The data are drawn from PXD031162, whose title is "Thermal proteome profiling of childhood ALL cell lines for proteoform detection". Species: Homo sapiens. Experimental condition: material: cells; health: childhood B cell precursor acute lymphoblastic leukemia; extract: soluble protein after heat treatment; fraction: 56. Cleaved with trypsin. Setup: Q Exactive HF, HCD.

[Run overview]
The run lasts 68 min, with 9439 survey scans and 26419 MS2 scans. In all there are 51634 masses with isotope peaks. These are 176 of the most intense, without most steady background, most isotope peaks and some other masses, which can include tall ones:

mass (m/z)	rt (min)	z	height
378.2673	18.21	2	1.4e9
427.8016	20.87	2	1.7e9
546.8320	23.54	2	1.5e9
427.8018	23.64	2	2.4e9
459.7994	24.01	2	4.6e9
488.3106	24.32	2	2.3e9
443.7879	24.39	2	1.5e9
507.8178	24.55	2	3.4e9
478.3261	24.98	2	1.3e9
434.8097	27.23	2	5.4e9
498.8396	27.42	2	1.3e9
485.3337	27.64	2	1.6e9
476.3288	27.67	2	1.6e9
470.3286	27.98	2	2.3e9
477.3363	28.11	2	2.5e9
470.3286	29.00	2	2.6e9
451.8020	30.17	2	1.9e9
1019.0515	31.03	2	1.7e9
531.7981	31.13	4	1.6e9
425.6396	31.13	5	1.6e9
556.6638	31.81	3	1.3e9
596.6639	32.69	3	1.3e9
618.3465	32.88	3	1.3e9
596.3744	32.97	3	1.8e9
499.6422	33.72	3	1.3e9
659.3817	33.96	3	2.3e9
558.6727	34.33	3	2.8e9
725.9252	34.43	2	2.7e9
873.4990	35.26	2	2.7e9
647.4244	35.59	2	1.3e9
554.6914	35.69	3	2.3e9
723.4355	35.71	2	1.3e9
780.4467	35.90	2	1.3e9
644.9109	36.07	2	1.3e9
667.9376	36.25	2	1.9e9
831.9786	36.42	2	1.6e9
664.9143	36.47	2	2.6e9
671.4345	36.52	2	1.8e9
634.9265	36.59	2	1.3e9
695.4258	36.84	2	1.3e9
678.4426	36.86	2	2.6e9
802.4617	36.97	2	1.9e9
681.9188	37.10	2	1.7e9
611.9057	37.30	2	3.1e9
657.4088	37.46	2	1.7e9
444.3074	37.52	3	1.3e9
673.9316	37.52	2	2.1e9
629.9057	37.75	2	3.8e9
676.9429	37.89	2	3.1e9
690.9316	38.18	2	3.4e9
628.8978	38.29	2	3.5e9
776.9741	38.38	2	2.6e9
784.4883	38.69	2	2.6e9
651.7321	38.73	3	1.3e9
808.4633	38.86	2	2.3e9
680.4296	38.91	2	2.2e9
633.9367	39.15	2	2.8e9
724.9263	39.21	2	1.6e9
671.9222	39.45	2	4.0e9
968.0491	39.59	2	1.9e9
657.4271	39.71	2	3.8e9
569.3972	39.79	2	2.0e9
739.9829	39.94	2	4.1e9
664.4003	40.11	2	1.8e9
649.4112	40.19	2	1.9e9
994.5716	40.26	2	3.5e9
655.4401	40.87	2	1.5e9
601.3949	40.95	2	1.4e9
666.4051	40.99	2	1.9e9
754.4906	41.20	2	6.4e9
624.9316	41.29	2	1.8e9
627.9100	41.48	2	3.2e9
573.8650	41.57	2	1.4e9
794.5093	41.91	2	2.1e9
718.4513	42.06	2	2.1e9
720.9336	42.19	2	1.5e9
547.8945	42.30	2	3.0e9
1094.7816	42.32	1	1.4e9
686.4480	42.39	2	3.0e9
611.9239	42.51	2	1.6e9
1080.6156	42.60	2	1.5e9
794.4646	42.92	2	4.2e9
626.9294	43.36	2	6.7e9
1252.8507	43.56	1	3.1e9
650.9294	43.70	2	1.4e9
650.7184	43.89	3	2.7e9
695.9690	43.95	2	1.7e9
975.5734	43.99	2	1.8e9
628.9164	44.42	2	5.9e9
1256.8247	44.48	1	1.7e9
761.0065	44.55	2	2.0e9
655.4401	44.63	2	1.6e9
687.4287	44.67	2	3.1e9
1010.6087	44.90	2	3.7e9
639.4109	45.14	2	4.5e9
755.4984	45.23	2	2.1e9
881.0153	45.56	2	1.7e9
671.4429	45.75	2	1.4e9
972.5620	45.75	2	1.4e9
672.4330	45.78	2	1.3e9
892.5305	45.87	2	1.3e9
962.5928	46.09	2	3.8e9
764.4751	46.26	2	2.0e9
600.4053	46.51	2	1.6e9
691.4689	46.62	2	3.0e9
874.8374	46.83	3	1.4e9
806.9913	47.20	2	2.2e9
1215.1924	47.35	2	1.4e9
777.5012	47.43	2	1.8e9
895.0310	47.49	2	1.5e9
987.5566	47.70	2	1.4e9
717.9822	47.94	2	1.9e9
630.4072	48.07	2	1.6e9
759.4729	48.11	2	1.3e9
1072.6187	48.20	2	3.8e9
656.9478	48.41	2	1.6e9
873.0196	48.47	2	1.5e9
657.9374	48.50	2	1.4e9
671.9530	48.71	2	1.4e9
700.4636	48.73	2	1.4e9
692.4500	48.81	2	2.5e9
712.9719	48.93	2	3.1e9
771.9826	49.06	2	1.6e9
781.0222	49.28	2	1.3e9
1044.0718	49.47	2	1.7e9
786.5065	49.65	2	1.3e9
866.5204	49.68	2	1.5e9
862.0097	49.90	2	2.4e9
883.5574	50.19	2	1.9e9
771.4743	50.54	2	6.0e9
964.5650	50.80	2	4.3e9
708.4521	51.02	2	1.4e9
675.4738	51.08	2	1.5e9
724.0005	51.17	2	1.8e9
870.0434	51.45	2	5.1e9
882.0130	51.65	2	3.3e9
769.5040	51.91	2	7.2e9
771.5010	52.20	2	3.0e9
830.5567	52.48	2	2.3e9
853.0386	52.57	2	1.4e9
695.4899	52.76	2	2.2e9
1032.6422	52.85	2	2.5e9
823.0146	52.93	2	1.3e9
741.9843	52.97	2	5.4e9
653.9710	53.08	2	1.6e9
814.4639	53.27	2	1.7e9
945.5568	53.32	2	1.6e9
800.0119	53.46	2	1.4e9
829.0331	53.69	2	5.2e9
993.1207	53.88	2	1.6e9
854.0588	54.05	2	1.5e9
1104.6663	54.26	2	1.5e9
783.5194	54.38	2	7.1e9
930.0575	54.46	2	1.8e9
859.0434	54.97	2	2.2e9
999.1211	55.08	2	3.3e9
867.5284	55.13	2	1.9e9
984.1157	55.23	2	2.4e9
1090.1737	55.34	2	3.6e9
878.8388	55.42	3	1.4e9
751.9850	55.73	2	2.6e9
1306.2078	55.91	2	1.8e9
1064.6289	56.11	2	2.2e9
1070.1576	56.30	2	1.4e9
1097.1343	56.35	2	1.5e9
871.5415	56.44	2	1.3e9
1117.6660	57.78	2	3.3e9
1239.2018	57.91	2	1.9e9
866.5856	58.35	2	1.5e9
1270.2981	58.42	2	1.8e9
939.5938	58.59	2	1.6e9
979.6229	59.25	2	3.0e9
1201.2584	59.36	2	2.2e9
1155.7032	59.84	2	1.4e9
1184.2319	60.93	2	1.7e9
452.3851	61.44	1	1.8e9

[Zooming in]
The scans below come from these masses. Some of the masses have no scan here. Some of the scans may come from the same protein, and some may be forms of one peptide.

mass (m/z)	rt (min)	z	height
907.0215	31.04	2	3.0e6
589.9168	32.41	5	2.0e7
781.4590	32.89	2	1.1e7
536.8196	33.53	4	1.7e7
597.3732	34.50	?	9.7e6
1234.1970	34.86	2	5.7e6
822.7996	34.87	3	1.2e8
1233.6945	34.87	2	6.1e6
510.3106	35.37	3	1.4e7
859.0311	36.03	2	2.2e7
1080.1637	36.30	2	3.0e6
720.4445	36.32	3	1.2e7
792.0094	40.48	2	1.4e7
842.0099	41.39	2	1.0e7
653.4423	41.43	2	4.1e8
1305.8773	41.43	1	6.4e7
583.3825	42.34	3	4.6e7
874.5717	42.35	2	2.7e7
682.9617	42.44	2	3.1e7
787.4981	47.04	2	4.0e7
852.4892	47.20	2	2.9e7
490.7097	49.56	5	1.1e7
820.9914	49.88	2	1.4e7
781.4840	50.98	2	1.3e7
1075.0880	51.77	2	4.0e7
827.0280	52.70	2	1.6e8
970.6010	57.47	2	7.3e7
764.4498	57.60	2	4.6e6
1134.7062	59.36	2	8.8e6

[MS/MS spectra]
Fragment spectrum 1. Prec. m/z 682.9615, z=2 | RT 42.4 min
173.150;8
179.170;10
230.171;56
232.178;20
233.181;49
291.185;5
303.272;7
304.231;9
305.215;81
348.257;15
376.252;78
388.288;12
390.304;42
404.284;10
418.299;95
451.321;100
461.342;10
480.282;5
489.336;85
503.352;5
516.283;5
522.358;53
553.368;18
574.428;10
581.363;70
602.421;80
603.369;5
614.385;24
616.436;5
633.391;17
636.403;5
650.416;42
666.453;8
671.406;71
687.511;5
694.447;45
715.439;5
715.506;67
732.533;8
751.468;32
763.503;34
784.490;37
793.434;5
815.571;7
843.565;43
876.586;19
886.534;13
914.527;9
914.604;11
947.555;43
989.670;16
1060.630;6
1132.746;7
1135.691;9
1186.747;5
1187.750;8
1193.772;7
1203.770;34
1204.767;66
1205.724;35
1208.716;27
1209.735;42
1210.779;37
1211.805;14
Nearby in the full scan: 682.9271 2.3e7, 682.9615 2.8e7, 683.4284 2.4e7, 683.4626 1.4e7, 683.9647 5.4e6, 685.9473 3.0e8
Likeliest peptide: (+304.21)-ALLLQAK(+304.21) - 99%
From: Tetratricopeptide repeat protein 39C (TTC39C, Q8N584) (or a close relative)
Fragment matches: 451.32 = y1 | 522.36 = y2 | 650.42 = y3 | 763.50 = y4 | 876.59 = y5 | 989.67 = y6 | 376.25 = b1 | 489.34 = b2 | 602.42 = b3 | 715.51 = b4 | 843.57 = b5 | 914.60 = b6 | 633.39 = y3-NH3 | 348.26 = a1 | 461.34 = a2 | 574.43 = a3 | 687.51 = a4 | 815.57 = a5 | 305.22 = whole tag

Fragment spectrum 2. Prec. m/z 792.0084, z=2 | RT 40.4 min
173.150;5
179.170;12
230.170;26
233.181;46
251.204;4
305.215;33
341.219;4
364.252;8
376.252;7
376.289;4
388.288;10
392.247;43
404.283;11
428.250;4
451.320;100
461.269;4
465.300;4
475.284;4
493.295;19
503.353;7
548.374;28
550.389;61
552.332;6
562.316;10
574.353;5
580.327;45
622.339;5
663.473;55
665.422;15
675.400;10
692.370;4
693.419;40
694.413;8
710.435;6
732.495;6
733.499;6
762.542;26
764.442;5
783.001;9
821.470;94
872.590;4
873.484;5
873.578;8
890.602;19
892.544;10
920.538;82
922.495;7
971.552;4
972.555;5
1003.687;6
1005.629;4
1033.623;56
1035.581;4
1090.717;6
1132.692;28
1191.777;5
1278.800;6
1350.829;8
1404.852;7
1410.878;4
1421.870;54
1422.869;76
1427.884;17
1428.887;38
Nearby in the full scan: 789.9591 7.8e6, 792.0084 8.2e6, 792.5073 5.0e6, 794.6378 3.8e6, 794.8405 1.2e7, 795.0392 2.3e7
Likeliest peptide: (+304.21)-STSIQVIVK(+304.21) - 99%
From: DNA mismatch repair protein Mlh1 (MLH1, P40692)
Fragment matches: 451.32 = y1 | 550.39 = y2 | 663.47 = y3 | 762.54 = y4 | 890.60 = y5 | 1003.69 = y6 | 1090.72 = y7 | 392.25 = b1 | 493.30 = b2 | 580.33 = b3 | 821.47 = b5 | 920.54 = b6 | 1033.62 = b7 | 1132.69 = b8 | 873.58 = y5-NH3 | 475.28 = b2-H2O | 562.32 = b3-H2O | 675.40 = b4-H2O | 364.25 = a1 | 465.30 = a2 | 552.33 = a3 | 892.54 = a6 | 1005.63 = a7 | 783.00 = p-H2O^2 | 341.22 = internal IQV | 428.25 = internal SIQV | 305.22 = whole tag

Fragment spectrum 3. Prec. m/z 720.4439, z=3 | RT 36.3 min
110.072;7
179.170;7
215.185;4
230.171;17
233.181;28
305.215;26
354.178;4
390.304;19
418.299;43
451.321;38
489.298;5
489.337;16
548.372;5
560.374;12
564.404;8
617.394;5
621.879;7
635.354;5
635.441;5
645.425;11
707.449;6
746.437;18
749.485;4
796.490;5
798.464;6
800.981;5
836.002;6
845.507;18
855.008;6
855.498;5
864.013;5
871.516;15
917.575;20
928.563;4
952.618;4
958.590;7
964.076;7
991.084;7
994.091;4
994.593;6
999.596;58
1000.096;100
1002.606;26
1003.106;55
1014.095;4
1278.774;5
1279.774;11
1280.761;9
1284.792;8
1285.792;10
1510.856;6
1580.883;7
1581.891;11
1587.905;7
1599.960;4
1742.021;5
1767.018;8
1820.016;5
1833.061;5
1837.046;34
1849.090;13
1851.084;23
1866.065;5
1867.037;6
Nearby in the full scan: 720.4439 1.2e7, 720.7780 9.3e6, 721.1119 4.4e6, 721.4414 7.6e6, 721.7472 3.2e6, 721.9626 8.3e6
Likeliest peptide: (+304.21)-IAAGEVIQRPANAIK(+304.21) - 99%
From: DNA mismatch repair protein Mlh1 (MLH1, P40692)
Fragment matches: 451.32 = y1 | 564.40 = y2 | 635.44 = y3 | 749.49 = y4 | 917.58 = y6 | 707.45 = y10^2 | 1599.96 = y12 | 836.00 = y13^2 | 1742.02 = y14 | 871.52 = y14^2 | 418.30 = b1 | 489.34 = b2 | 560.37 = b3 | 617.39 = b4 | 746.44 = b5 | 845.51 = b6 | 958.59 = b7 | 621.88 = b9^2 | 798.46 = b13^2 | 855.01 = b14^2 | 390.30 = a1 | 354.18 = internal PANA | 305.22 = whole tag

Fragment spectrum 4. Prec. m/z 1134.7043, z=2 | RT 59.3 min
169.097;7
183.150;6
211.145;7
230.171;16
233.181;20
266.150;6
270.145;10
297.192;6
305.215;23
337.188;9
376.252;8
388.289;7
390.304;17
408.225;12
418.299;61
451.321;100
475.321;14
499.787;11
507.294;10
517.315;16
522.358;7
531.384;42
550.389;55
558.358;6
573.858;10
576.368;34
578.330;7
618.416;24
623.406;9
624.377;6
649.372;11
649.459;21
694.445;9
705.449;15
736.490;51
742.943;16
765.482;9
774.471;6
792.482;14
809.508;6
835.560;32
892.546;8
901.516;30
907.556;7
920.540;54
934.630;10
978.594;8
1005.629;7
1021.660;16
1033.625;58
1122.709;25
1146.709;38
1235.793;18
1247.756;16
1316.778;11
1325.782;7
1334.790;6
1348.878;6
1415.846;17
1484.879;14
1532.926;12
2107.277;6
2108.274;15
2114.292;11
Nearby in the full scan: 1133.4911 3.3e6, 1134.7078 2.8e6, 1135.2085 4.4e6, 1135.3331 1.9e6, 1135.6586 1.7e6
Likeliest peptide: (+304.21)-LLSSSQIITSVVSVVK(+304.21) - 99%
From: PMS1 protein homolog 1 (PMS1, P54277)
Fragment matches: 451.32 = y1 | 550.39 = y2 | 649.46 = y3 | 736.49 = y4 | 835.56 = y5 | 934.63 = y6 | 1021.66 = y7 | 1122.71 = y8 | 1235.79 = y9 | 1348.88 = y10 | 418.30 = b1 | 531.38 = b2 | 618.42 = b3 | 705.45 = b4 | 792.48 = b5 | 920.54 = b6 | 1033.63 = b7 | 1146.71 = b8 | 1247.76 = b9 | 1334.79 = b10 | 1532.93 = b12 | 774.47 = b5-H2O | 1316.78 = b10-H2O | 1415.85 = b11-H2O | 390.30 = a1 | 892.55 = a6 | 1005.63 = a7 | 305.22 = whole tag

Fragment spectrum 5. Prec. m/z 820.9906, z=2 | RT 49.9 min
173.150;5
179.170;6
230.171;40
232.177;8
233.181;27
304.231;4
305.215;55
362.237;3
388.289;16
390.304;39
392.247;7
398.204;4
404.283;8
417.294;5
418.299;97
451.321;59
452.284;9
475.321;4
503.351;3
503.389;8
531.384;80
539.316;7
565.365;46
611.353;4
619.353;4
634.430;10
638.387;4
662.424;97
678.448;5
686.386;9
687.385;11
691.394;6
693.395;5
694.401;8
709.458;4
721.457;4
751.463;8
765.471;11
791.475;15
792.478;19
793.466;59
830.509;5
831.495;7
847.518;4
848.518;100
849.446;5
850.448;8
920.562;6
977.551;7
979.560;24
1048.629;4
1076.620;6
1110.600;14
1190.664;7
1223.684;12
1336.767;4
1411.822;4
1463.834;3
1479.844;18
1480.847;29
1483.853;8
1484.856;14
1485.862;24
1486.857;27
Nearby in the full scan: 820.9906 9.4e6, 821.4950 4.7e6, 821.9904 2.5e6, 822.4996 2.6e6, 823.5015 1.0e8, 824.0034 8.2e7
Likeliest peptide: (+304.21)-LLMMPSVNK(+304.21) - 99%
From: Mastermind-like protein 1 (MAML1, Q92585)
Fragment matches: 451.32 = y1 | 565.37 = y2 | 751.46 = y4 | 848.52 = y5 | 979.56 = y6 | 1110.60 = y7 | 1223.68 = y8 | 418.30 = b1 | 531.38 = b2 | 662.42 = b3 | 793.47 = b4 | 977.55 = b6 | 1076.62 = b7 | 1190.66 = b8 | 830.51 = y5-H2O | 831.50 = y5-NH3 | 390.30 = a1 | 503.39 = a2 | 634.43 = a3 | 765.47 = a4 | 1048.63 = a7 | 398.20 = internal PSVN | 305.22 = whole tag

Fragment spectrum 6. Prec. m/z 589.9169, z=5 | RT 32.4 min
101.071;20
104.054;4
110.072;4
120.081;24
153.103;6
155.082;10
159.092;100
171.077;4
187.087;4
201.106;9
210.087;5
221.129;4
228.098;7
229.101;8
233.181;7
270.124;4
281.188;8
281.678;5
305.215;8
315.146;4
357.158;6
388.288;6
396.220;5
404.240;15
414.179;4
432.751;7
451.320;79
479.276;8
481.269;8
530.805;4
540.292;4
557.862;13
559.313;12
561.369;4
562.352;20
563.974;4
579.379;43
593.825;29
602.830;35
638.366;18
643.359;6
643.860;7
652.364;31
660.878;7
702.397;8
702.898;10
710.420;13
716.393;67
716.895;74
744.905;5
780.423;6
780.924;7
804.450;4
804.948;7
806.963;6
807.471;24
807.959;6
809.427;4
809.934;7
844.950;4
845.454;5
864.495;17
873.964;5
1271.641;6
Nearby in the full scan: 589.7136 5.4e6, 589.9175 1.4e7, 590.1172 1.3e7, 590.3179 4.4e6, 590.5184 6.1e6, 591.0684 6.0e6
Likeliest peptide: (+304.21)-HRPHEVGSVQWAGSTFGPMQK(+304.21) selected as M+1 - 99%
From: Beta-adducin (ADD2, P35612)
Fragment matches: 451.32 = y1 | 579.38 = y2 | 710.42 = y3 | 807.47 = y4 | 404.24 = y4^2 | 864.50 = y5 | 432.75 = y5^2 | 481.27 = b5^2 | 530.81 = b6^2 | 559.31 = b7^2 | 602.83 = b8^2 | 652.36 = b9^2 | 716.39 = b10^2 | 809.43 = b11^2 | 844.95 = b12^2 | 561.37 = y2-H2O | 562.35 = y2-NH3 | 281.68 = y2-NH3^2 | 593.83 = b8-H2O^2 | 643.36 = b9-H2O^2 | 155.08 = internal GP | 201.11 = internal PM-CO | 229.10 = internal PM | 315.15 = internal QW | 357.16 = internal PMQ | 414.18 = internal GPMQ | 101.07 = imm Q | 104.05 = imm M | 110.07 = imm H | 120.08 = imm F | 159.09 = imm W | 305.22 = whole tag | 643.86 = b9-H2O^2 13C | 716.90 = b10^2 13C | 809.93 = b11^2 13C | 845.45 = b12^2 13C

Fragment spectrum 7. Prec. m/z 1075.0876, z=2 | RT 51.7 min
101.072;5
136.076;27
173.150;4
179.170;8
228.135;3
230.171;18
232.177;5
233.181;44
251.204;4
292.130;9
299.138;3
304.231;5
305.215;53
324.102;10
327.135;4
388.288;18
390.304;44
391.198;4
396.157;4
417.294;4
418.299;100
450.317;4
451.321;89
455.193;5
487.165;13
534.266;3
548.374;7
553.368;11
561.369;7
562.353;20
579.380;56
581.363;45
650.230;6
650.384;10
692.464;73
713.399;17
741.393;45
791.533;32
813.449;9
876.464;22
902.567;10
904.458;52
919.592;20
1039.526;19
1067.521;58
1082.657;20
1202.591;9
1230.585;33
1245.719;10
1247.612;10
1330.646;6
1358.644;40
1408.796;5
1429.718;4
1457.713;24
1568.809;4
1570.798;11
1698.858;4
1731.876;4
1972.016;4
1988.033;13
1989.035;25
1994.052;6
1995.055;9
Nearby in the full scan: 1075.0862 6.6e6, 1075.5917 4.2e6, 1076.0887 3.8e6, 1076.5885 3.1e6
Likeliest peptide: (+304.21)-LYC(+57.02)YYYQVLQK(+304.21) - 99%
From: Protein O-glucosyltransferase 3 (POGLUT3, Q7Z4H8)
Fragment matches: 451.32 = y1 | 579.38 = y2 | 692.46 = y3 | 791.53 = y4 | 919.59 = y5 | 1082.66 = y6 | 1245.72 = y7 | 1568.81 = y9 | 1731.88 = y10 | 418.30 = b1 | 581.36 = b2 | 741.39 = b3 | 904.46 = b4 | 1067.52 = b5 | 1230.59 = b6 | 1358.64 = b7 | 1457.71 = b8 | 1570.80 = b9 | 1698.86 = b10 | 561.37 = y2-H2O | 562.35 = y2-NH3 | 902.57 = y5-NH3 | 390.30 = a1 | 553.37 = a2 | 713.40 = a3 | 876.46 = a4 | 1039.53 = a5 | 1202.59 = a6 | 1330.65 = a7 | 1429.72 = a8 | 228.14 = internal QV | 292.13 = internal YQ | 299.14 = internal YY-CO | 324.10 = internal YC(+57.02) | 327.14 = internal YY | 391.20 = internal YQV | 455.19 = internal YYQ | 487.17 = internal YC(+57.02)Y | 650.23 = internal YC(+57.02)YY | 101.07 = imm Q | 136.08 = imm Y | 305.22 = whole tag

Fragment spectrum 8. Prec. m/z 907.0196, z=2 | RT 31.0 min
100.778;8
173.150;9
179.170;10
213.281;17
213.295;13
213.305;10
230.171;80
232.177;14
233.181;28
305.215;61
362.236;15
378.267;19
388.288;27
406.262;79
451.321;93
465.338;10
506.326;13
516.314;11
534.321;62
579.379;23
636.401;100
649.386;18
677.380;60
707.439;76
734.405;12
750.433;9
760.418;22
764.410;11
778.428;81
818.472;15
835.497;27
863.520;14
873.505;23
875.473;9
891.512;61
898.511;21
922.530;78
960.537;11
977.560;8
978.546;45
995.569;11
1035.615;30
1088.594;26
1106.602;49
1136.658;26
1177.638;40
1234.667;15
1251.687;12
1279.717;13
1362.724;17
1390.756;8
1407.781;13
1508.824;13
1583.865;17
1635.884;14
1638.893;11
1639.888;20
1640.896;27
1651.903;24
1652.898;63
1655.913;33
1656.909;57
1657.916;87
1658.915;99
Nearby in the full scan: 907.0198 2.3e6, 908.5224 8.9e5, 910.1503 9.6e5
Likeliest peptide: (+304.21)-TQE(+14.02)TLSQAGQK(+304.21) - 90%
From: Tumor protein D54 (TPD52L2, O43399)
Fragment matches: 451.32 = y1 | 579.38 = y2 | 636.40 = y3 | 707.44 = y4 | 835.50 = y5 | 922.53 = y6 | 1035.62 = y7 | 1136.66 = y8 | 1279.72 = y9 | 1407.78 = y10 | 406.26 = b1 | 534.32 = b2 | 677.38 = b3 | 778.43 = b4 | 891.51 = b5 | 978.55 = b6 | 1106.60 = b7 | 1177.64 = b8 | 1234.67 = b9 | 1362.72 = b10 | 818.47 = y5-NH3 | 1390.76 = y10-NH3 | 516.31 = b2-H2O | 760.42 = b4-H2O | 873.51 = b5-H2O | 960.54 = b6-H2O | 1088.59 = b7-H2O | 378.27 = a1 | 506.33 = a2 | 649.39 = a3 | 750.43 = a4 | 863.52 = a5 | 898.51 = p-NH3^2 | 305.22 = whole tag

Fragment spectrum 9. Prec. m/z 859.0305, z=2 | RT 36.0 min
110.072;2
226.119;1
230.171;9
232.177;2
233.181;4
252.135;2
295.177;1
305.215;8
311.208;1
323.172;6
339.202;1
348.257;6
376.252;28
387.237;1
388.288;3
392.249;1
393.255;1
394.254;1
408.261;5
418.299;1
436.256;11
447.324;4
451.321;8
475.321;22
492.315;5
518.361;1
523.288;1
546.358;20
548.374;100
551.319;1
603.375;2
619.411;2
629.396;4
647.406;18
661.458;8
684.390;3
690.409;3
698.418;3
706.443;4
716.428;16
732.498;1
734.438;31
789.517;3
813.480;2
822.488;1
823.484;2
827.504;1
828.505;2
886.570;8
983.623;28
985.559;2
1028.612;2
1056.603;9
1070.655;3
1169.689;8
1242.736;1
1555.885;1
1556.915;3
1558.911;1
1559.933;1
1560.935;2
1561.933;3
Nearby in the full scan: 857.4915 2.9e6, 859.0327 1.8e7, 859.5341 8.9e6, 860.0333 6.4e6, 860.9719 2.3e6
Likeliest peptide: (+304.21)-AVATSPPGAIPK(+304.21) - 99%
From: Transforming acidic coiled-coil-containing protein 3 (TACC3, Q9Y6A5)
Fragment matches: 451.32 = y1 | 548.37 = y2 | 661.46 = y3 | 732.50 = y4 | 789.52 = y5 | 886.57 = y6 | 983.62 = y7 | 492.32 = y7^2 | 1070.66 = y8 | 1242.74 = y10 | 376.25 = b1 | 475.32 = b2 | 546.36 = b3 | 647.41 = b4 | 734.44 = b5 | 985.56 = b8 | 1056.60 = b9 | 1169.69 = b10 | 629.40 = b4-H2O | 716.43 = b5-H2O | 813.48 = b6-H2O | 348.26 = a1 | 447.32 = a2 | 518.36 = a3 | 619.41 = a4 | 706.44 = a5 | 1028.61 = a9 | 226.12 = internal PGA | 252.14 = internal PPG | 323.17 = internal PPGA | 339.20 = internal PGAI | 436.26 = internal PPGAI | 305.22 = whole tag

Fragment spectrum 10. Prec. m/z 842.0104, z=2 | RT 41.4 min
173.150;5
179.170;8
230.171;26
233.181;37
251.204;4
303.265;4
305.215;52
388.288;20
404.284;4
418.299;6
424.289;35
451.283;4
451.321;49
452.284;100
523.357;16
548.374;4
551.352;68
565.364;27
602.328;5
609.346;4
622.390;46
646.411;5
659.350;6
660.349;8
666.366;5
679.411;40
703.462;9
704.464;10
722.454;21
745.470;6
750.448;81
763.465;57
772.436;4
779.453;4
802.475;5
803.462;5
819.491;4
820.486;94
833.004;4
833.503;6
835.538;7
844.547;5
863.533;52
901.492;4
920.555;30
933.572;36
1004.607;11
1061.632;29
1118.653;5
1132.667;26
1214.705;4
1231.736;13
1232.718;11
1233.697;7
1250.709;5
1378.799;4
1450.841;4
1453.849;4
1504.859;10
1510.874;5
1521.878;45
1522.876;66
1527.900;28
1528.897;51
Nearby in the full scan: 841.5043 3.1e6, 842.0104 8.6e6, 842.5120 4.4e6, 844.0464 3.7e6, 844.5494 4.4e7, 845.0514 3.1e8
Likeliest peptide: (+304.21)-FVAGALGPTNK(+304.21) - 99%
From: Methionine synthase (MTR, Q99707)
Fragment matches: 451.32 = y1 | 565.36 = y2 | 763.47 = y4 | 820.49 = y5 | 933.57 = y6 | 1004.61 = y7 | 1061.63 = y8 | 1132.67 = y9 | 1231.74 = y10 | 452.28 = b1 | 551.35 = b2 | 622.39 = b3 | 679.41 = b4 | 750.45 = b5 | 863.53 = b6 | 920.56 = b7 | 1118.65 = b9 | 802.48 = y5-H2O | 803.46 = y5-NH3 | 424.29 = a1 | 523.36 = a2 | 722.45 = a5 | 835.54 = a6 | 833.00 = p-H2O^2 | 833.50 = p-NH3^2 | 305.22 = whole tag

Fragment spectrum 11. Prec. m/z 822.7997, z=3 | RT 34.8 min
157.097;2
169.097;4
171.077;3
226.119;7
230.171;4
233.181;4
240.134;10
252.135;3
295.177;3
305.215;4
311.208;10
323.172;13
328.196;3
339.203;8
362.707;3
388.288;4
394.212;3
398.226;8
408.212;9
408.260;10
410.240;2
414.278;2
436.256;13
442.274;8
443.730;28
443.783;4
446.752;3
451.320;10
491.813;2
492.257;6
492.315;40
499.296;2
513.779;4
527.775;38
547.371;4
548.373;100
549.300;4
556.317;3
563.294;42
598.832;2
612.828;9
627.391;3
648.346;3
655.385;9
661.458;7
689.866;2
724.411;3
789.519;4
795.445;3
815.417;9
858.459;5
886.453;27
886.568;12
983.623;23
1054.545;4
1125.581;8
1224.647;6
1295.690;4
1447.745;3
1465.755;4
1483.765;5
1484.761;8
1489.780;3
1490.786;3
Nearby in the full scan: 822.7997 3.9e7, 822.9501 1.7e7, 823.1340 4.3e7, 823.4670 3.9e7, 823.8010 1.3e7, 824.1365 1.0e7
Compared with scan 9, the neutral mass is about 749.33 Da heavier. Recurring here: scan 9's y1, y2, y3, y5, y6, y7 and y7^2. Moved by the same mass: scan 9's b1 to 1125.58 (b9 here), b2 to 1224.65 (b10 here), b3 to 1295.69 (b11 here), b5 to 1483.77 (b13 here).
Likeliest peptide: (+304.21)-HGGVC(+57.02)APAAVATSPPGAIPK(+304.21) - 99%
From: Transforming acidic coiled-coil-containing protein 3 (TACC3, Q9Y6A5)
Fragment matches: 451.32 = y1 | 548.37 = y2 | 661.46 = y3 | 789.52 = y5 | 886.57 = y6 | 443.78 = y6^2 | 983.62 = y7 | 492.32 = y7^2 | 442.27 = b1 | 499.30 = b2 | 556.32 = b3 | 655.39 = b4 | 328.20 = b4^2 | 815.42 = b5 | 408.21 = b5^2 | 886.45 = b6 | 443.73 = b6^2 | 492.26 = b7^2 | 1054.55 = b8 | 527.78 = b8^2 | 1125.58 = b9 | 563.29 = b9^2 | 1224.65 = b10 | 612.83 = b10^2 | 1295.69 = b11 | 648.35 = b11^2 | 1483.77 = b13 | 689.87 = b12-H2O^2 | 1465.76 = b13-H2O | 414.28 = a1 | 627.39 = a4 | 858.46 = a6 | 157.10 = internal GV | 169.10 = internal AP | 226.12 = internal PGA | 240.13 = internal APA | 252.14 = internal PPG | 323.17 = internal PPGA | 339.20 = internal PAAV | 410.24 = internal PAAVA | 436.26 = internal PPGAI | 305.22 = whole tag | 1484.76 = b13 13C

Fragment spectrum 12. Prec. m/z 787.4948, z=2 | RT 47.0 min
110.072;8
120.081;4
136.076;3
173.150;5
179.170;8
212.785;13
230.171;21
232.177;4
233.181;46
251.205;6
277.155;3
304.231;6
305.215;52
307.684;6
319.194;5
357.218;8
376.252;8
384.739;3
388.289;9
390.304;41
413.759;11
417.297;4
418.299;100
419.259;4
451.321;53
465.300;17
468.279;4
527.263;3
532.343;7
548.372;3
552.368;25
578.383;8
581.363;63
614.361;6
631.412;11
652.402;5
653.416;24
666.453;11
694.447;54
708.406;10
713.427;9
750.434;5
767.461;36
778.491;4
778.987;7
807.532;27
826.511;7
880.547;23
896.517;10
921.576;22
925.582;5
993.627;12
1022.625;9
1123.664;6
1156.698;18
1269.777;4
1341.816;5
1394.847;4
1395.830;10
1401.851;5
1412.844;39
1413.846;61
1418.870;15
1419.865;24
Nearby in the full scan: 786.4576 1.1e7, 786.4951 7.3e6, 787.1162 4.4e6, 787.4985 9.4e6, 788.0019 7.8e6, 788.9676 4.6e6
Likeliest peptide: (+304.21)-LYLLNTTK(+304.21) - 99%
From: DNA mismatch repair protein Mlh1 (MLH1, P40692)
Fragment matches: 451.32 = y1 | 552.37 = y2 | 653.42 = y3 | 767.46 = y4 | 880.55 = y5 | 993.63 = y6 | 1156.70 = y7 | 418.30 = b1 | 581.36 = b2 | 694.45 = b3 | 807.53 = b4 | 921.58 = b5 | 1022.63 = b6 | 1123.66 = b7 | 750.43 = y4-NH3 | 390.30 = a1 | 666.45 = a3 | 778.49 = p-H2O^2 | 778.99 = p-NH3^2 | 277.16 = internal YL | 136.08 = imm Y | 305.22 = whole tag

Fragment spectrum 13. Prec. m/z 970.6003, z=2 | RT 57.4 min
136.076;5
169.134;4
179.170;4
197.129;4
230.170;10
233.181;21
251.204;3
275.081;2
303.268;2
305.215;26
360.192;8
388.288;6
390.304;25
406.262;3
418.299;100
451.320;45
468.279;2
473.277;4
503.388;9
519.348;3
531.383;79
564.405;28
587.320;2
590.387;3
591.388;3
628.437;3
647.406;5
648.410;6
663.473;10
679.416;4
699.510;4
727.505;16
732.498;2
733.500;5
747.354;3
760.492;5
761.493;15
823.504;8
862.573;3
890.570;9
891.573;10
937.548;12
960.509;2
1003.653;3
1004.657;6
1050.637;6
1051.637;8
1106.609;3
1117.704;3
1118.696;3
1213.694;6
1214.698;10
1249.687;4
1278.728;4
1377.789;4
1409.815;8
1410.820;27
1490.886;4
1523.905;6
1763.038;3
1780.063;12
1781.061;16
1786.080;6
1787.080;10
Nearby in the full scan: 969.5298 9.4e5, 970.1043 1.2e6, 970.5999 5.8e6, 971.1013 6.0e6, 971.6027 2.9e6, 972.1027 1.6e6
Likeliest peptide: (+304.21)-LLPVYLNC(+57.02)VLK(+304.21) - 99%
From: Protein transport protein Sec24C (SEC24C, P53992)
Fragment matches: 451.32 = y1 | 564.41 = y2 | 663.47 = y3 | 823.50 = y4 | 937.55 = y5 | 1050.64 = y6 | 1213.69 = y7 | 1409.82 = y9 | 418.30 = b1 | 531.38 = b2 | 628.44 = b3 | 727.51 = b4 | 890.57 = b5 | 1003.65 = b6 | 1117.70 = b7 | 390.30 = a1 | 503.39 = a2 | 699.51 = a4 | 862.57 = a5 | 169.13 = internal PV-CO | 197.13 = internal PV | 275.08 = internal NC(+57.02) | 360.19 = internal PVY | 473.28 = internal LPVY | 587.32 = internal PVYLN | 747.35 = internal PVYLNC(+57.02) | 136.08 = imm Y | 305.22 = whole tag | 891.57 = b5 13C | 1051.64 = y6 13C

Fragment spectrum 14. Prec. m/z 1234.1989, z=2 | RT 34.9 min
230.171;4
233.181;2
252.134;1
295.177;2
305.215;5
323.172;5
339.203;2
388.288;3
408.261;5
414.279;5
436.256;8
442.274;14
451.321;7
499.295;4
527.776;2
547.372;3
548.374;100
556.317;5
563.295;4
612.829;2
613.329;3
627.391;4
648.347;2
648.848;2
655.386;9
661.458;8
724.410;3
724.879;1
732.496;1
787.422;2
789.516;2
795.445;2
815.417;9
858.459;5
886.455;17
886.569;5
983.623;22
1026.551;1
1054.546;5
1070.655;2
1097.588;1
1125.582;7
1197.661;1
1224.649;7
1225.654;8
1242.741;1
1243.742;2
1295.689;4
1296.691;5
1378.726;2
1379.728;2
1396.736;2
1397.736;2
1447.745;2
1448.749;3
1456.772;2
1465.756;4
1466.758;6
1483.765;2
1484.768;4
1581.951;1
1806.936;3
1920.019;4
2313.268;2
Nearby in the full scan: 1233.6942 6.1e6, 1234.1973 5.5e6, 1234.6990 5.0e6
Likeliest peptide: (+304.21)-HGGVC(+57.02)APAAVATSPPGAIPK(+304.21) selected as M+1 - 99%
From: Transforming acidic coiled-coil-containing protein 3 (TACC3, Q9Y6A5)
Fragment matches: 451.32 = y1 | 548.37 = y2 | 661.46 = y3 | 732.50 = y4 | 789.52 = y5 | 886.57 = y6 | 983.62 = y7 | 1070.66 = y8 | 1242.74 = y10 | 442.27 = b1 | 499.30 = b2 | 556.32 = b3 | 655.39 = b4 | 815.42 = b5 | 886.46 = b6 | 1054.55 = b8 | 1125.58 = b9 | 1224.65 = b10 | 612.83 = b10^2 | 1295.69 = b11 | 648.35 = b11^2 | 1396.74 = b12 | 1483.77 = b13 | 1378.73 = b12-H2O | 1465.76 = b13-H2O | 414.28 = a1 | 627.39 = a4 | 787.42 = a5 | 858.46 = a6 | 1026.55 = a8 | 1097.59 = a9 | 252.13 = internal PPG | 323.17 = internal PPGA | 339.20 = internal PAAV | 436.26 = internal PPGAI | 305.22 = whole tag | 613.33 = b10^2 13C | 648.85 = b11^2 13C | 1225.65 = b10 13C | 1243.74 = y10 13C | 1296.69 = b11 13C | 1379.73 = b12-H2O 13C | 1397.74 = b12 13C | 1466.76 = b13-H2O 13C | 1484.77 = b13 13C

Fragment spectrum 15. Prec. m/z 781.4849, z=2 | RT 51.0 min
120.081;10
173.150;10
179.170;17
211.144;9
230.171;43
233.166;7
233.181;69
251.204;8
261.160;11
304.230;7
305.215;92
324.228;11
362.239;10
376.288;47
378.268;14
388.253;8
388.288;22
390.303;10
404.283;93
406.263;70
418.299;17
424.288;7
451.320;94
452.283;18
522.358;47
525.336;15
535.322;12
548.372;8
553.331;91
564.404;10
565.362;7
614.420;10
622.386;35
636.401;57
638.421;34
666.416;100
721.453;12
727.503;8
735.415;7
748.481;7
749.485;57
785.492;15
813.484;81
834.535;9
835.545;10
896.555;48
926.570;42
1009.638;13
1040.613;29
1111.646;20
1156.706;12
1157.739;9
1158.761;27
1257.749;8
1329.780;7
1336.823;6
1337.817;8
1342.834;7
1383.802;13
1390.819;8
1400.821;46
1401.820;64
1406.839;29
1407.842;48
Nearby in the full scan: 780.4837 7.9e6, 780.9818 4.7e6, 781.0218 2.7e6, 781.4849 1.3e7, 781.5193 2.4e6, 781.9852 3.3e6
Likeliest peptide: (+304.21)-TFIFLNAK(+304.21) - 99%
From: Nibrin (NBN, O60934)
Fragment matches: 451.32 = y1 | 522.36 = y2 | 636.40 = y3 | 749.49 = y4 | 896.56 = y5 | 1009.64 = y6 | 1156.71 = y7 | 406.26 = b1 | 553.33 = b2 | 666.42 = b3 | 813.48 = b4 | 926.57 = b5 | 1040.61 = b6 | 1111.65 = b7 | 535.32 = b2-H2O | 378.27 = a1 | 525.34 = a2 | 638.42 = a3 | 785.49 = a4 | 233.17 = internal FI-CO | 261.16 = internal FI | 120.08 = imm F | 305.22 = whole tag

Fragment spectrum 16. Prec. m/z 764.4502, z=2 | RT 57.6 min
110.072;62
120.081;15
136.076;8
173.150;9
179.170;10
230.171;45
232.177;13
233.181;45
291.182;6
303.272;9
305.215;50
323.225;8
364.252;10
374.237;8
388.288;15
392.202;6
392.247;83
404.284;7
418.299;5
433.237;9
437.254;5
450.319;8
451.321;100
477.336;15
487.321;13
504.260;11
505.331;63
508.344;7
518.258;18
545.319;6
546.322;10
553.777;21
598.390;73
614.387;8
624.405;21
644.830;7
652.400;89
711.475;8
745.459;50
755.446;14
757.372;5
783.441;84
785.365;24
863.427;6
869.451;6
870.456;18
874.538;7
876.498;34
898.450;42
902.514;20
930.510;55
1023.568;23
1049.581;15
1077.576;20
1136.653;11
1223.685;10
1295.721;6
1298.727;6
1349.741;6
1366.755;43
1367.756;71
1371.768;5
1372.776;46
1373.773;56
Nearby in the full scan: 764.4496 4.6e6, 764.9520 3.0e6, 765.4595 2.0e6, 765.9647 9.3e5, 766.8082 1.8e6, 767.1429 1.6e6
Likeliest peptide: (+304.21)-SLFMFFK(+304.21) - 99%
From: Tetratricopeptide repeat protein 39C (TTC39C, Q8N584)
Fragment matches: 451.32 = y1 | 598.39 = y2 | 745.46 = y3 | 876.50 = y4 | 1023.57 = y5 | 1136.65 = y6 | 392.25 = b1 | 505.33 = b2 | 652.40 = b3 | 783.44 = b4 | 930.51 = b5 | 1077.58 = b6 | 487.32 = b2-H2O | 364.25 = a1 | 477.34 = a2 | 624.41 = a3 | 902.51 = a5 | 1049.58 = a6 | 755.45 = p-H2O^2 | 392.20 = internal LFM | 120.08 = imm F | 305.22 = whole tag

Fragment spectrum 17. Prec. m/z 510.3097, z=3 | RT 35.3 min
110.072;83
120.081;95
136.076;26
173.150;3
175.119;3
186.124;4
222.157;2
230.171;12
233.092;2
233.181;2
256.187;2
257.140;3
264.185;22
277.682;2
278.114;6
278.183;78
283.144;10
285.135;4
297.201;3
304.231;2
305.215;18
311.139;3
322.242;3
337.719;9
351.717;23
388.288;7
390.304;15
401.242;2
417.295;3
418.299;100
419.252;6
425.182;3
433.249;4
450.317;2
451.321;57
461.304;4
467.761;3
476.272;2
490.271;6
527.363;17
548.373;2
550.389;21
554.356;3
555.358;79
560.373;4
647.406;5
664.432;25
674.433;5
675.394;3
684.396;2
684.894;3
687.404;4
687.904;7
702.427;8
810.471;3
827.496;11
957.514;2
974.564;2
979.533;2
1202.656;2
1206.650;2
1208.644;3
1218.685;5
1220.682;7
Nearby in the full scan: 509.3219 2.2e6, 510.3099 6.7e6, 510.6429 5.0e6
Likeliest peptide: (+304.21)-LHFYNVK(+304.21) - 99%
From: Protein transport protein Sec24C (SEC24C, P53992)
Fragment matches: 451.32 = y1 | 550.39 = y2 | 664.43 = y3 | 827.50 = y4 | 974.56 = y5 | 418.30 = b1 | 555.36 = b2 | 278.18 = b2^2 | 702.43 = b3 | 351.72 = b3^2 | 433.25 = b4^2 | 979.53 = b5 | 490.27 = b5^2 | 647.41 = y3-NH3 | 810.47 = y4-NH3 | 390.30 = a1 | 527.36 = a2 | 674.43 = a3 | 257.14 = internal HF-CO | 278.11 = internal YN | 283.14 = internal FY-CO | 285.14 = internal HF | 311.14 = internal FY | 425.18 = internal FYN | 110.07 = imm H | 120.08 = imm F | 136.08 = imm Y | 305.22 = whole tag

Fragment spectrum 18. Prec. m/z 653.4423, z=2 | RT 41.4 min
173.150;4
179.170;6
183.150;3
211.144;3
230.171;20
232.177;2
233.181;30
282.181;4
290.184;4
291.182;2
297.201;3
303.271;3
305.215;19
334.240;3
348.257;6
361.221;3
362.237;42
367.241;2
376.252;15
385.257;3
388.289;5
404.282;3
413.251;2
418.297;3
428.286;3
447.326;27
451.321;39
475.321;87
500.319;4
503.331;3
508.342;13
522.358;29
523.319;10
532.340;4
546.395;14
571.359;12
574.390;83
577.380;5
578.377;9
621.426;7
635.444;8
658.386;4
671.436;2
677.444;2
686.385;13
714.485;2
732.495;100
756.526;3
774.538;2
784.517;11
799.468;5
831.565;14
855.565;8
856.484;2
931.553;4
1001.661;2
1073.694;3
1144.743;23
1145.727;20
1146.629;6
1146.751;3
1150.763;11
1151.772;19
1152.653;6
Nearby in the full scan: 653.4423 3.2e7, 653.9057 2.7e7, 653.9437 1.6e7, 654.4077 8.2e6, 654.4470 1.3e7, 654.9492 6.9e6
Likeliest peptide: (+304.21)-GIVPLAK(+304.21) - 99%
From: Protein disulfide-isomerase A3 (PDIA3, P30101) (or a close relative)
Fragment matches: 451.32 = y1 | 522.36 = y2 | 635.44 = y3 | 732.50 = y4 | 831.57 = y5 | 362.24 = b1 | 475.32 = b2 | 574.39 = b3 | 671.44 = b4 | 855.57 = b6 | 714.49 = y4-H2O | 334.24 = a1 | 447.33 = a2 | 546.40 = a3 | 183.15 = internal PL-CO | 211.14 = internal PL | 282.18 = internal PLA | 305.22 = whole tag

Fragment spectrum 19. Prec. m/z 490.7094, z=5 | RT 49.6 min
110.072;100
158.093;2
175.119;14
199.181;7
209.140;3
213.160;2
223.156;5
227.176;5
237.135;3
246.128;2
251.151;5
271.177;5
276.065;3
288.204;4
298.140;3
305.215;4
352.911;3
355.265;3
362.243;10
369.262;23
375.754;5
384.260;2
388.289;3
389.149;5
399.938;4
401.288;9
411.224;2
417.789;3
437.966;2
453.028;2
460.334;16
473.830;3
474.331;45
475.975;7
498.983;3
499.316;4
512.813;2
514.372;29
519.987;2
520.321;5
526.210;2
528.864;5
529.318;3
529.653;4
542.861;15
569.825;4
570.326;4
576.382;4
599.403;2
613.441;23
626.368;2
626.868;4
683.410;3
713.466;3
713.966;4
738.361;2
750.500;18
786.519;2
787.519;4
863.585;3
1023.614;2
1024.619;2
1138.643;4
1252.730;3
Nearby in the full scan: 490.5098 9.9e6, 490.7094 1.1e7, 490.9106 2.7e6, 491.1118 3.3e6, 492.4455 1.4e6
Likeliest peptide: (+304.21)-K(+304.21)PLHLLDC(+57.02)IHVLLIR selected as M+1 - 99%
From: Nuclear pore complex protein Nup155 (NUP155, O75694)
Fragment matches: 175.12 = y1 | 288.20 = y2 | 401.29 = y3 | 514.37 = y4 | 613.44 = y5 | 750.50 = y6 | 375.75 = y6^2 | 863.59 = y7 | 1023.61 = y8 | 1138.64 = y9 | 569.83 = y9^2 | 626.37 = y10^2 | 369.26 = b1^2 | 417.79 = b2^2 | 474.33 = b3^2 | 542.86 = b4^2 | 362.24 = b4^3 | 599.40 = b5^2 | 399.94 = b5^3 | 713.47 = b7^2 | 475.98 = b7^3 | 529.32 = b8^3 | 1024.62 = b12^2 | 158.09 = y1-NH3 | 271.18 = y2-NH3 | 384.26 = y3-NH3 | 199.18 = internal LL-CO | 209.14 = internal HV-CO | 213.16 = internal VL | 223.16 = internal LH-CO | 227.18 = internal LL | 237.14 = internal HV | 251.15 = internal LH | 276.07 = internal DC(+57.02) | 389.15 = internal LDC(+57.02) | 526.21 = internal DC(+57.02)IH | 110.07 = imm H | 305.22 = whole tag | 529.65 = b8^3 13C | 570.33 = y9^2 13C | 626.87 = y10^2 13C | 713.97 = b7^2 13C

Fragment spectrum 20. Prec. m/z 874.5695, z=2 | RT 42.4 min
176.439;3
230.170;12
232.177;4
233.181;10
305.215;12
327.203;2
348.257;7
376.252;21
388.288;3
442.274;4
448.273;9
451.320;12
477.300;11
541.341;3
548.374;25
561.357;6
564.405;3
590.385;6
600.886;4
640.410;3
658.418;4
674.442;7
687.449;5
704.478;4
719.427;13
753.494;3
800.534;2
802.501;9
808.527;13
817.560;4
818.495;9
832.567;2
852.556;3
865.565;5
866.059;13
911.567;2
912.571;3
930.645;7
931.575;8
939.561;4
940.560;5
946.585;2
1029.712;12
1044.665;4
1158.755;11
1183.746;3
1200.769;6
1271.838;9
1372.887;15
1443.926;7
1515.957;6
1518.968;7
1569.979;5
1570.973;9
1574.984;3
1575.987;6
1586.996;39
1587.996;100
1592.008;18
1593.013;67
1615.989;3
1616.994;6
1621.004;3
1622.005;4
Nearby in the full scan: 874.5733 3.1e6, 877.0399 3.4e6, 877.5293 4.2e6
Likeliest peptide: (+304.21)-ATLEVILRPK(+304.21) - 99%
From: Exosome complex component RRP46 (EXOSC5, Q9NQT4)
Fragment matches: 451.32 = y1 | 548.37 = y2 | 704.48 = y3 | 817.56 = y4 | 930.65 = y5 | 1029.71 = y6 | 1158.76 = y7 | 1271.84 = y8 | 1372.89 = y9 | 376.25 = b1 | 477.30 = b2 | 590.39 = b3 | 719.43 = b4 | 818.50 = b5 | 931.58 = b6 | 1044.67 = b7 | 1200.77 = b8 | 600.89 = b8^2 | 687.45 = y3-NH3 | 800.53 = y4-NH3 | 1183.75 = b8-NH3 | 640.41 = b9-H2O^2 | 348.26 = a1 | 865.57 = p-H2O^2 | 866.06 = p-NH3^2 | 305.22 = whole tag

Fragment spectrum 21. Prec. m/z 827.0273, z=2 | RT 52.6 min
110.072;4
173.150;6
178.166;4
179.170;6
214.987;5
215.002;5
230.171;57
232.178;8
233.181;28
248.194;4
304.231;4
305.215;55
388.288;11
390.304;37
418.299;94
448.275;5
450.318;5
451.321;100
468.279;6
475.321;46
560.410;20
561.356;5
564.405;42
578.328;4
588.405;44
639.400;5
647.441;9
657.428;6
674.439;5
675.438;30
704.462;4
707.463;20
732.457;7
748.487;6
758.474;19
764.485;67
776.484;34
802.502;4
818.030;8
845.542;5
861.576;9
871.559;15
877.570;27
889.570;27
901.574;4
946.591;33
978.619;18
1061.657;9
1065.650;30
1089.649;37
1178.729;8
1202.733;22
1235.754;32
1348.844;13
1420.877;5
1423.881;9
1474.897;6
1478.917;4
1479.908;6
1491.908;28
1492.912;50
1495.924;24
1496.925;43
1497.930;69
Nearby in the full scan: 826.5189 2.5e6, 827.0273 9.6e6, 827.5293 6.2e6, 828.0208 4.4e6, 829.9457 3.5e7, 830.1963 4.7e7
Likeliest peptide: (+304.21)-LGLSTLGE(+14.02)LK(+304.21) - 90%
From: Tumor protein D54 (TPD52L2, O43399)
Fragment matches: 451.32 = y1 | 564.41 = y2 | 707.46 = y3 | 764.49 = y4 | 877.57 = y5 | 978.62 = y6 | 1065.65 = y7 | 1178.73 = y8 | 1235.75 = y9 | 418.30 = b1 | 475.32 = b2 | 588.41 = b3 | 675.44 = b4 | 776.48 = b5 | 889.57 = b6 | 946.59 = b7 | 1089.65 = b8 | 1202.73 = b9 | 657.43 = b4-H2O | 758.47 = b5-H2O | 871.56 = b6-H2O | 390.30 = a1 | 560.41 = a3 | 647.44 = a4 | 748.49 = a5 | 861.58 = a6 | 1061.66 = a8 | 818.03 = p-H2O^2 | 305.22 = whole tag

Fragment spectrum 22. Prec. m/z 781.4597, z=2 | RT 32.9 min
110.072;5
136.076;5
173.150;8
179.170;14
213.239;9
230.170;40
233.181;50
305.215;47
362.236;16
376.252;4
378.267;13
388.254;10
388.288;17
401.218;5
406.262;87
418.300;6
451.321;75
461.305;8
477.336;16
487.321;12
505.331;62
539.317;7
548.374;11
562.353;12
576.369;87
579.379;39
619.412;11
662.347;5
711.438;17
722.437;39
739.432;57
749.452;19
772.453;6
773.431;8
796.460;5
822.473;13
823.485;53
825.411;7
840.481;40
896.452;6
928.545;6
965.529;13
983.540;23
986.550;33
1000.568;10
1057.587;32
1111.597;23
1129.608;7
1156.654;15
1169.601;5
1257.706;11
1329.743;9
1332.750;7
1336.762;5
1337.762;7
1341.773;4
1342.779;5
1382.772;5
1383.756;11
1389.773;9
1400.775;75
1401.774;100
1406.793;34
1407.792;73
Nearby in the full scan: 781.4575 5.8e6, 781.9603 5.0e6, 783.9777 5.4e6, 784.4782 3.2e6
Likeliest peptide: (+304.21)-TVAYTE(+14.02)QK(+304.21) - 90%
From: Protein disulfide-isomerase A3 (PDIA3, P30101)
Fragment matches: 451.32 = y1 | 579.38 = y2 | 722.44 = y3 | 823.49 = y4 | 986.55 = y5 | 1057.59 = y6 | 1156.65 = y7 | 406.26 = b1 | 505.33 = b2 | 576.37 = b3 | 739.43 = b4 | 840.48 = b5 | 983.54 = b6 | 1111.60 = b7 | 562.35 = y2-NH3 | 487.32 = b2-H2O | 822.47 = b5-H2O | 965.53 = b6-H2O | 378.27 = a1 | 477.34 = a2 | 548.37 = a3 | 711.44 = a4 | 772.45 = p-H2O^2 | 136.08 = imm Y | 305.22 = whole tag

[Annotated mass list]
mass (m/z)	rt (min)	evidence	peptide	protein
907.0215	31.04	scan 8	(+304.21)-TQE(+14.02)TLSQAGQK(+304.21)	TPD52L2
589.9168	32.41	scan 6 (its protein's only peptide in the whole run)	(+304.21)-HRPHEVGSVQWAGSTFGPMQK(+304.21) selected as M+1	ADD2 (rests on one peptide)
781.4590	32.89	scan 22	(+304.21)-TVAYTE(+14.02)QK(+304.21)	PDIA3
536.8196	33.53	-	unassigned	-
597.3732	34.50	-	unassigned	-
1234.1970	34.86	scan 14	(+304.21)-HGGVC(+57.02)APAAVATSPPGAIPK(+304.21) selected as M+1	TACC3
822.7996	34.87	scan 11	(+304.21)-HGGVC(+57.02)APAAVATSPPGAIPK(+304.21)	TACC3
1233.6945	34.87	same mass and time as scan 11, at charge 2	(+304.21)-HGGVC(+57.02)APAAVATSPPGAIPK(+304.21)	TACC3
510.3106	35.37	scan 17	(+304.21)-LHFYNVK(+304.21)	SEC24C
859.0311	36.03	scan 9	(+304.21)-AVATSPPGAIPK(+304.21)	TACC3
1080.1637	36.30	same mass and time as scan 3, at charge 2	(+304.21)-IAAGEVIQRPANAIK(+304.21)	MLH1
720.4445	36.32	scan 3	(+304.21)-IAAGEVIQRPANAIK(+304.21)	MLH1
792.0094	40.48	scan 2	(+304.21)-STSIQVIVK(+304.21)	MLH1
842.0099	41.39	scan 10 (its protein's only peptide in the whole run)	(+304.21)-FVAGALGPTNK(+304.21)	MTR (rests on one peptide)
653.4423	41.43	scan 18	(+304.21)-GIVPLAK(+304.21)	PDIA3 (or a close relative)
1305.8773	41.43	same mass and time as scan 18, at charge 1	(+304.21)-GIVPLAK(+304.21)	PDIA3 (or a close relative)
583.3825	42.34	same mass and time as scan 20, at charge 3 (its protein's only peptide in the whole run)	(+304.21)-ATLEVILRPK(+304.21)	EXOSC5 (rests on one peptide)
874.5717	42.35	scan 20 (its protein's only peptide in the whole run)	(+304.21)-ATLEVILRPK(+304.21)	EXOSC5 (rests on one peptide)
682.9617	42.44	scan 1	(+304.21)-ALLLQAK(+304.21)	TTC39C (or a close relative)
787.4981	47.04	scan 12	(+304.21)-LYLLNTTK(+304.21)	MLH1
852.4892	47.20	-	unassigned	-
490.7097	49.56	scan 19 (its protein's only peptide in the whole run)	(+304.21)-K(+304.21)PLHLLDC(+57.02)IHVLLIR selected as M+1	NUP155 (rests on one peptide)
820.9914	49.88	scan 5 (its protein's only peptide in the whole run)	(+304.21)-LLMMPSVNK(+304.21)	MAML1 (rests on one peptide)
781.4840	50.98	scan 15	(+304.21)-TFIFLNAK(+304.21)	NBN
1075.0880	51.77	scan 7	(+304.21)-LYC(+57.02)YYYQVLQK(+304.21)	POGLUT3
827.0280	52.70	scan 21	(+304.21)-LGLSTLGE(+14.02)LK(+304.21)	TPD52L2
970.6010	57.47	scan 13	(+304.21)-LLPVYLNC(+57.02)VLK(+304.21)	SEC24C
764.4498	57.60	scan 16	(+304.21)-SLFMFFK(+304.21)	TTC39C
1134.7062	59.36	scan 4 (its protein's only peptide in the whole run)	(+304.21)-LLSSSQIITSVVSVVK(+304.21)	PMS1 (rests on one peptide)

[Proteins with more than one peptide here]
- Scans 1 and 16: 2 peptides of Tetratricopeptide repeat protein 39C (TTC39C, Q8N584). These scans cover residues 315-321 and 548-554 of its 583 residues. 1 of the peptides could also come from a close relative.
- Scans 2, 3 and 12: 3 peptides of DNA mismatch repair protein Mlh1 (MLH1, P40692). These scans cover residues 19-33, 44-52 and 547-554 of its 756 residues.
- Scans 8 and 21: 2 peptides of Tumor protein D54 (TPD52L2, O43399). These scans cover residues 81-90 and 129-139 of its 206 residues.
- Scans 9, 11 and 14: 2 peptides of Transforming acidic coiled-coil-containing protein 3 (TACC3, Q9Y6A5). These scans cover residues 238-257 of its 838 residues.
- Scans 13 and 17: 2 peptides of Protein transport protein Sec24C (SEC24C, P53992). These scans cover residues 556-562 and 903-913 of its 1094 residues.
- Scans 18 and 22: 2 peptides of Protein disulfide-isomerase A3 (PDIA3, P30101). These scans cover residues 76-82 and 219-226 of its 505 residues. 1 of the peptides could also come from a close relative.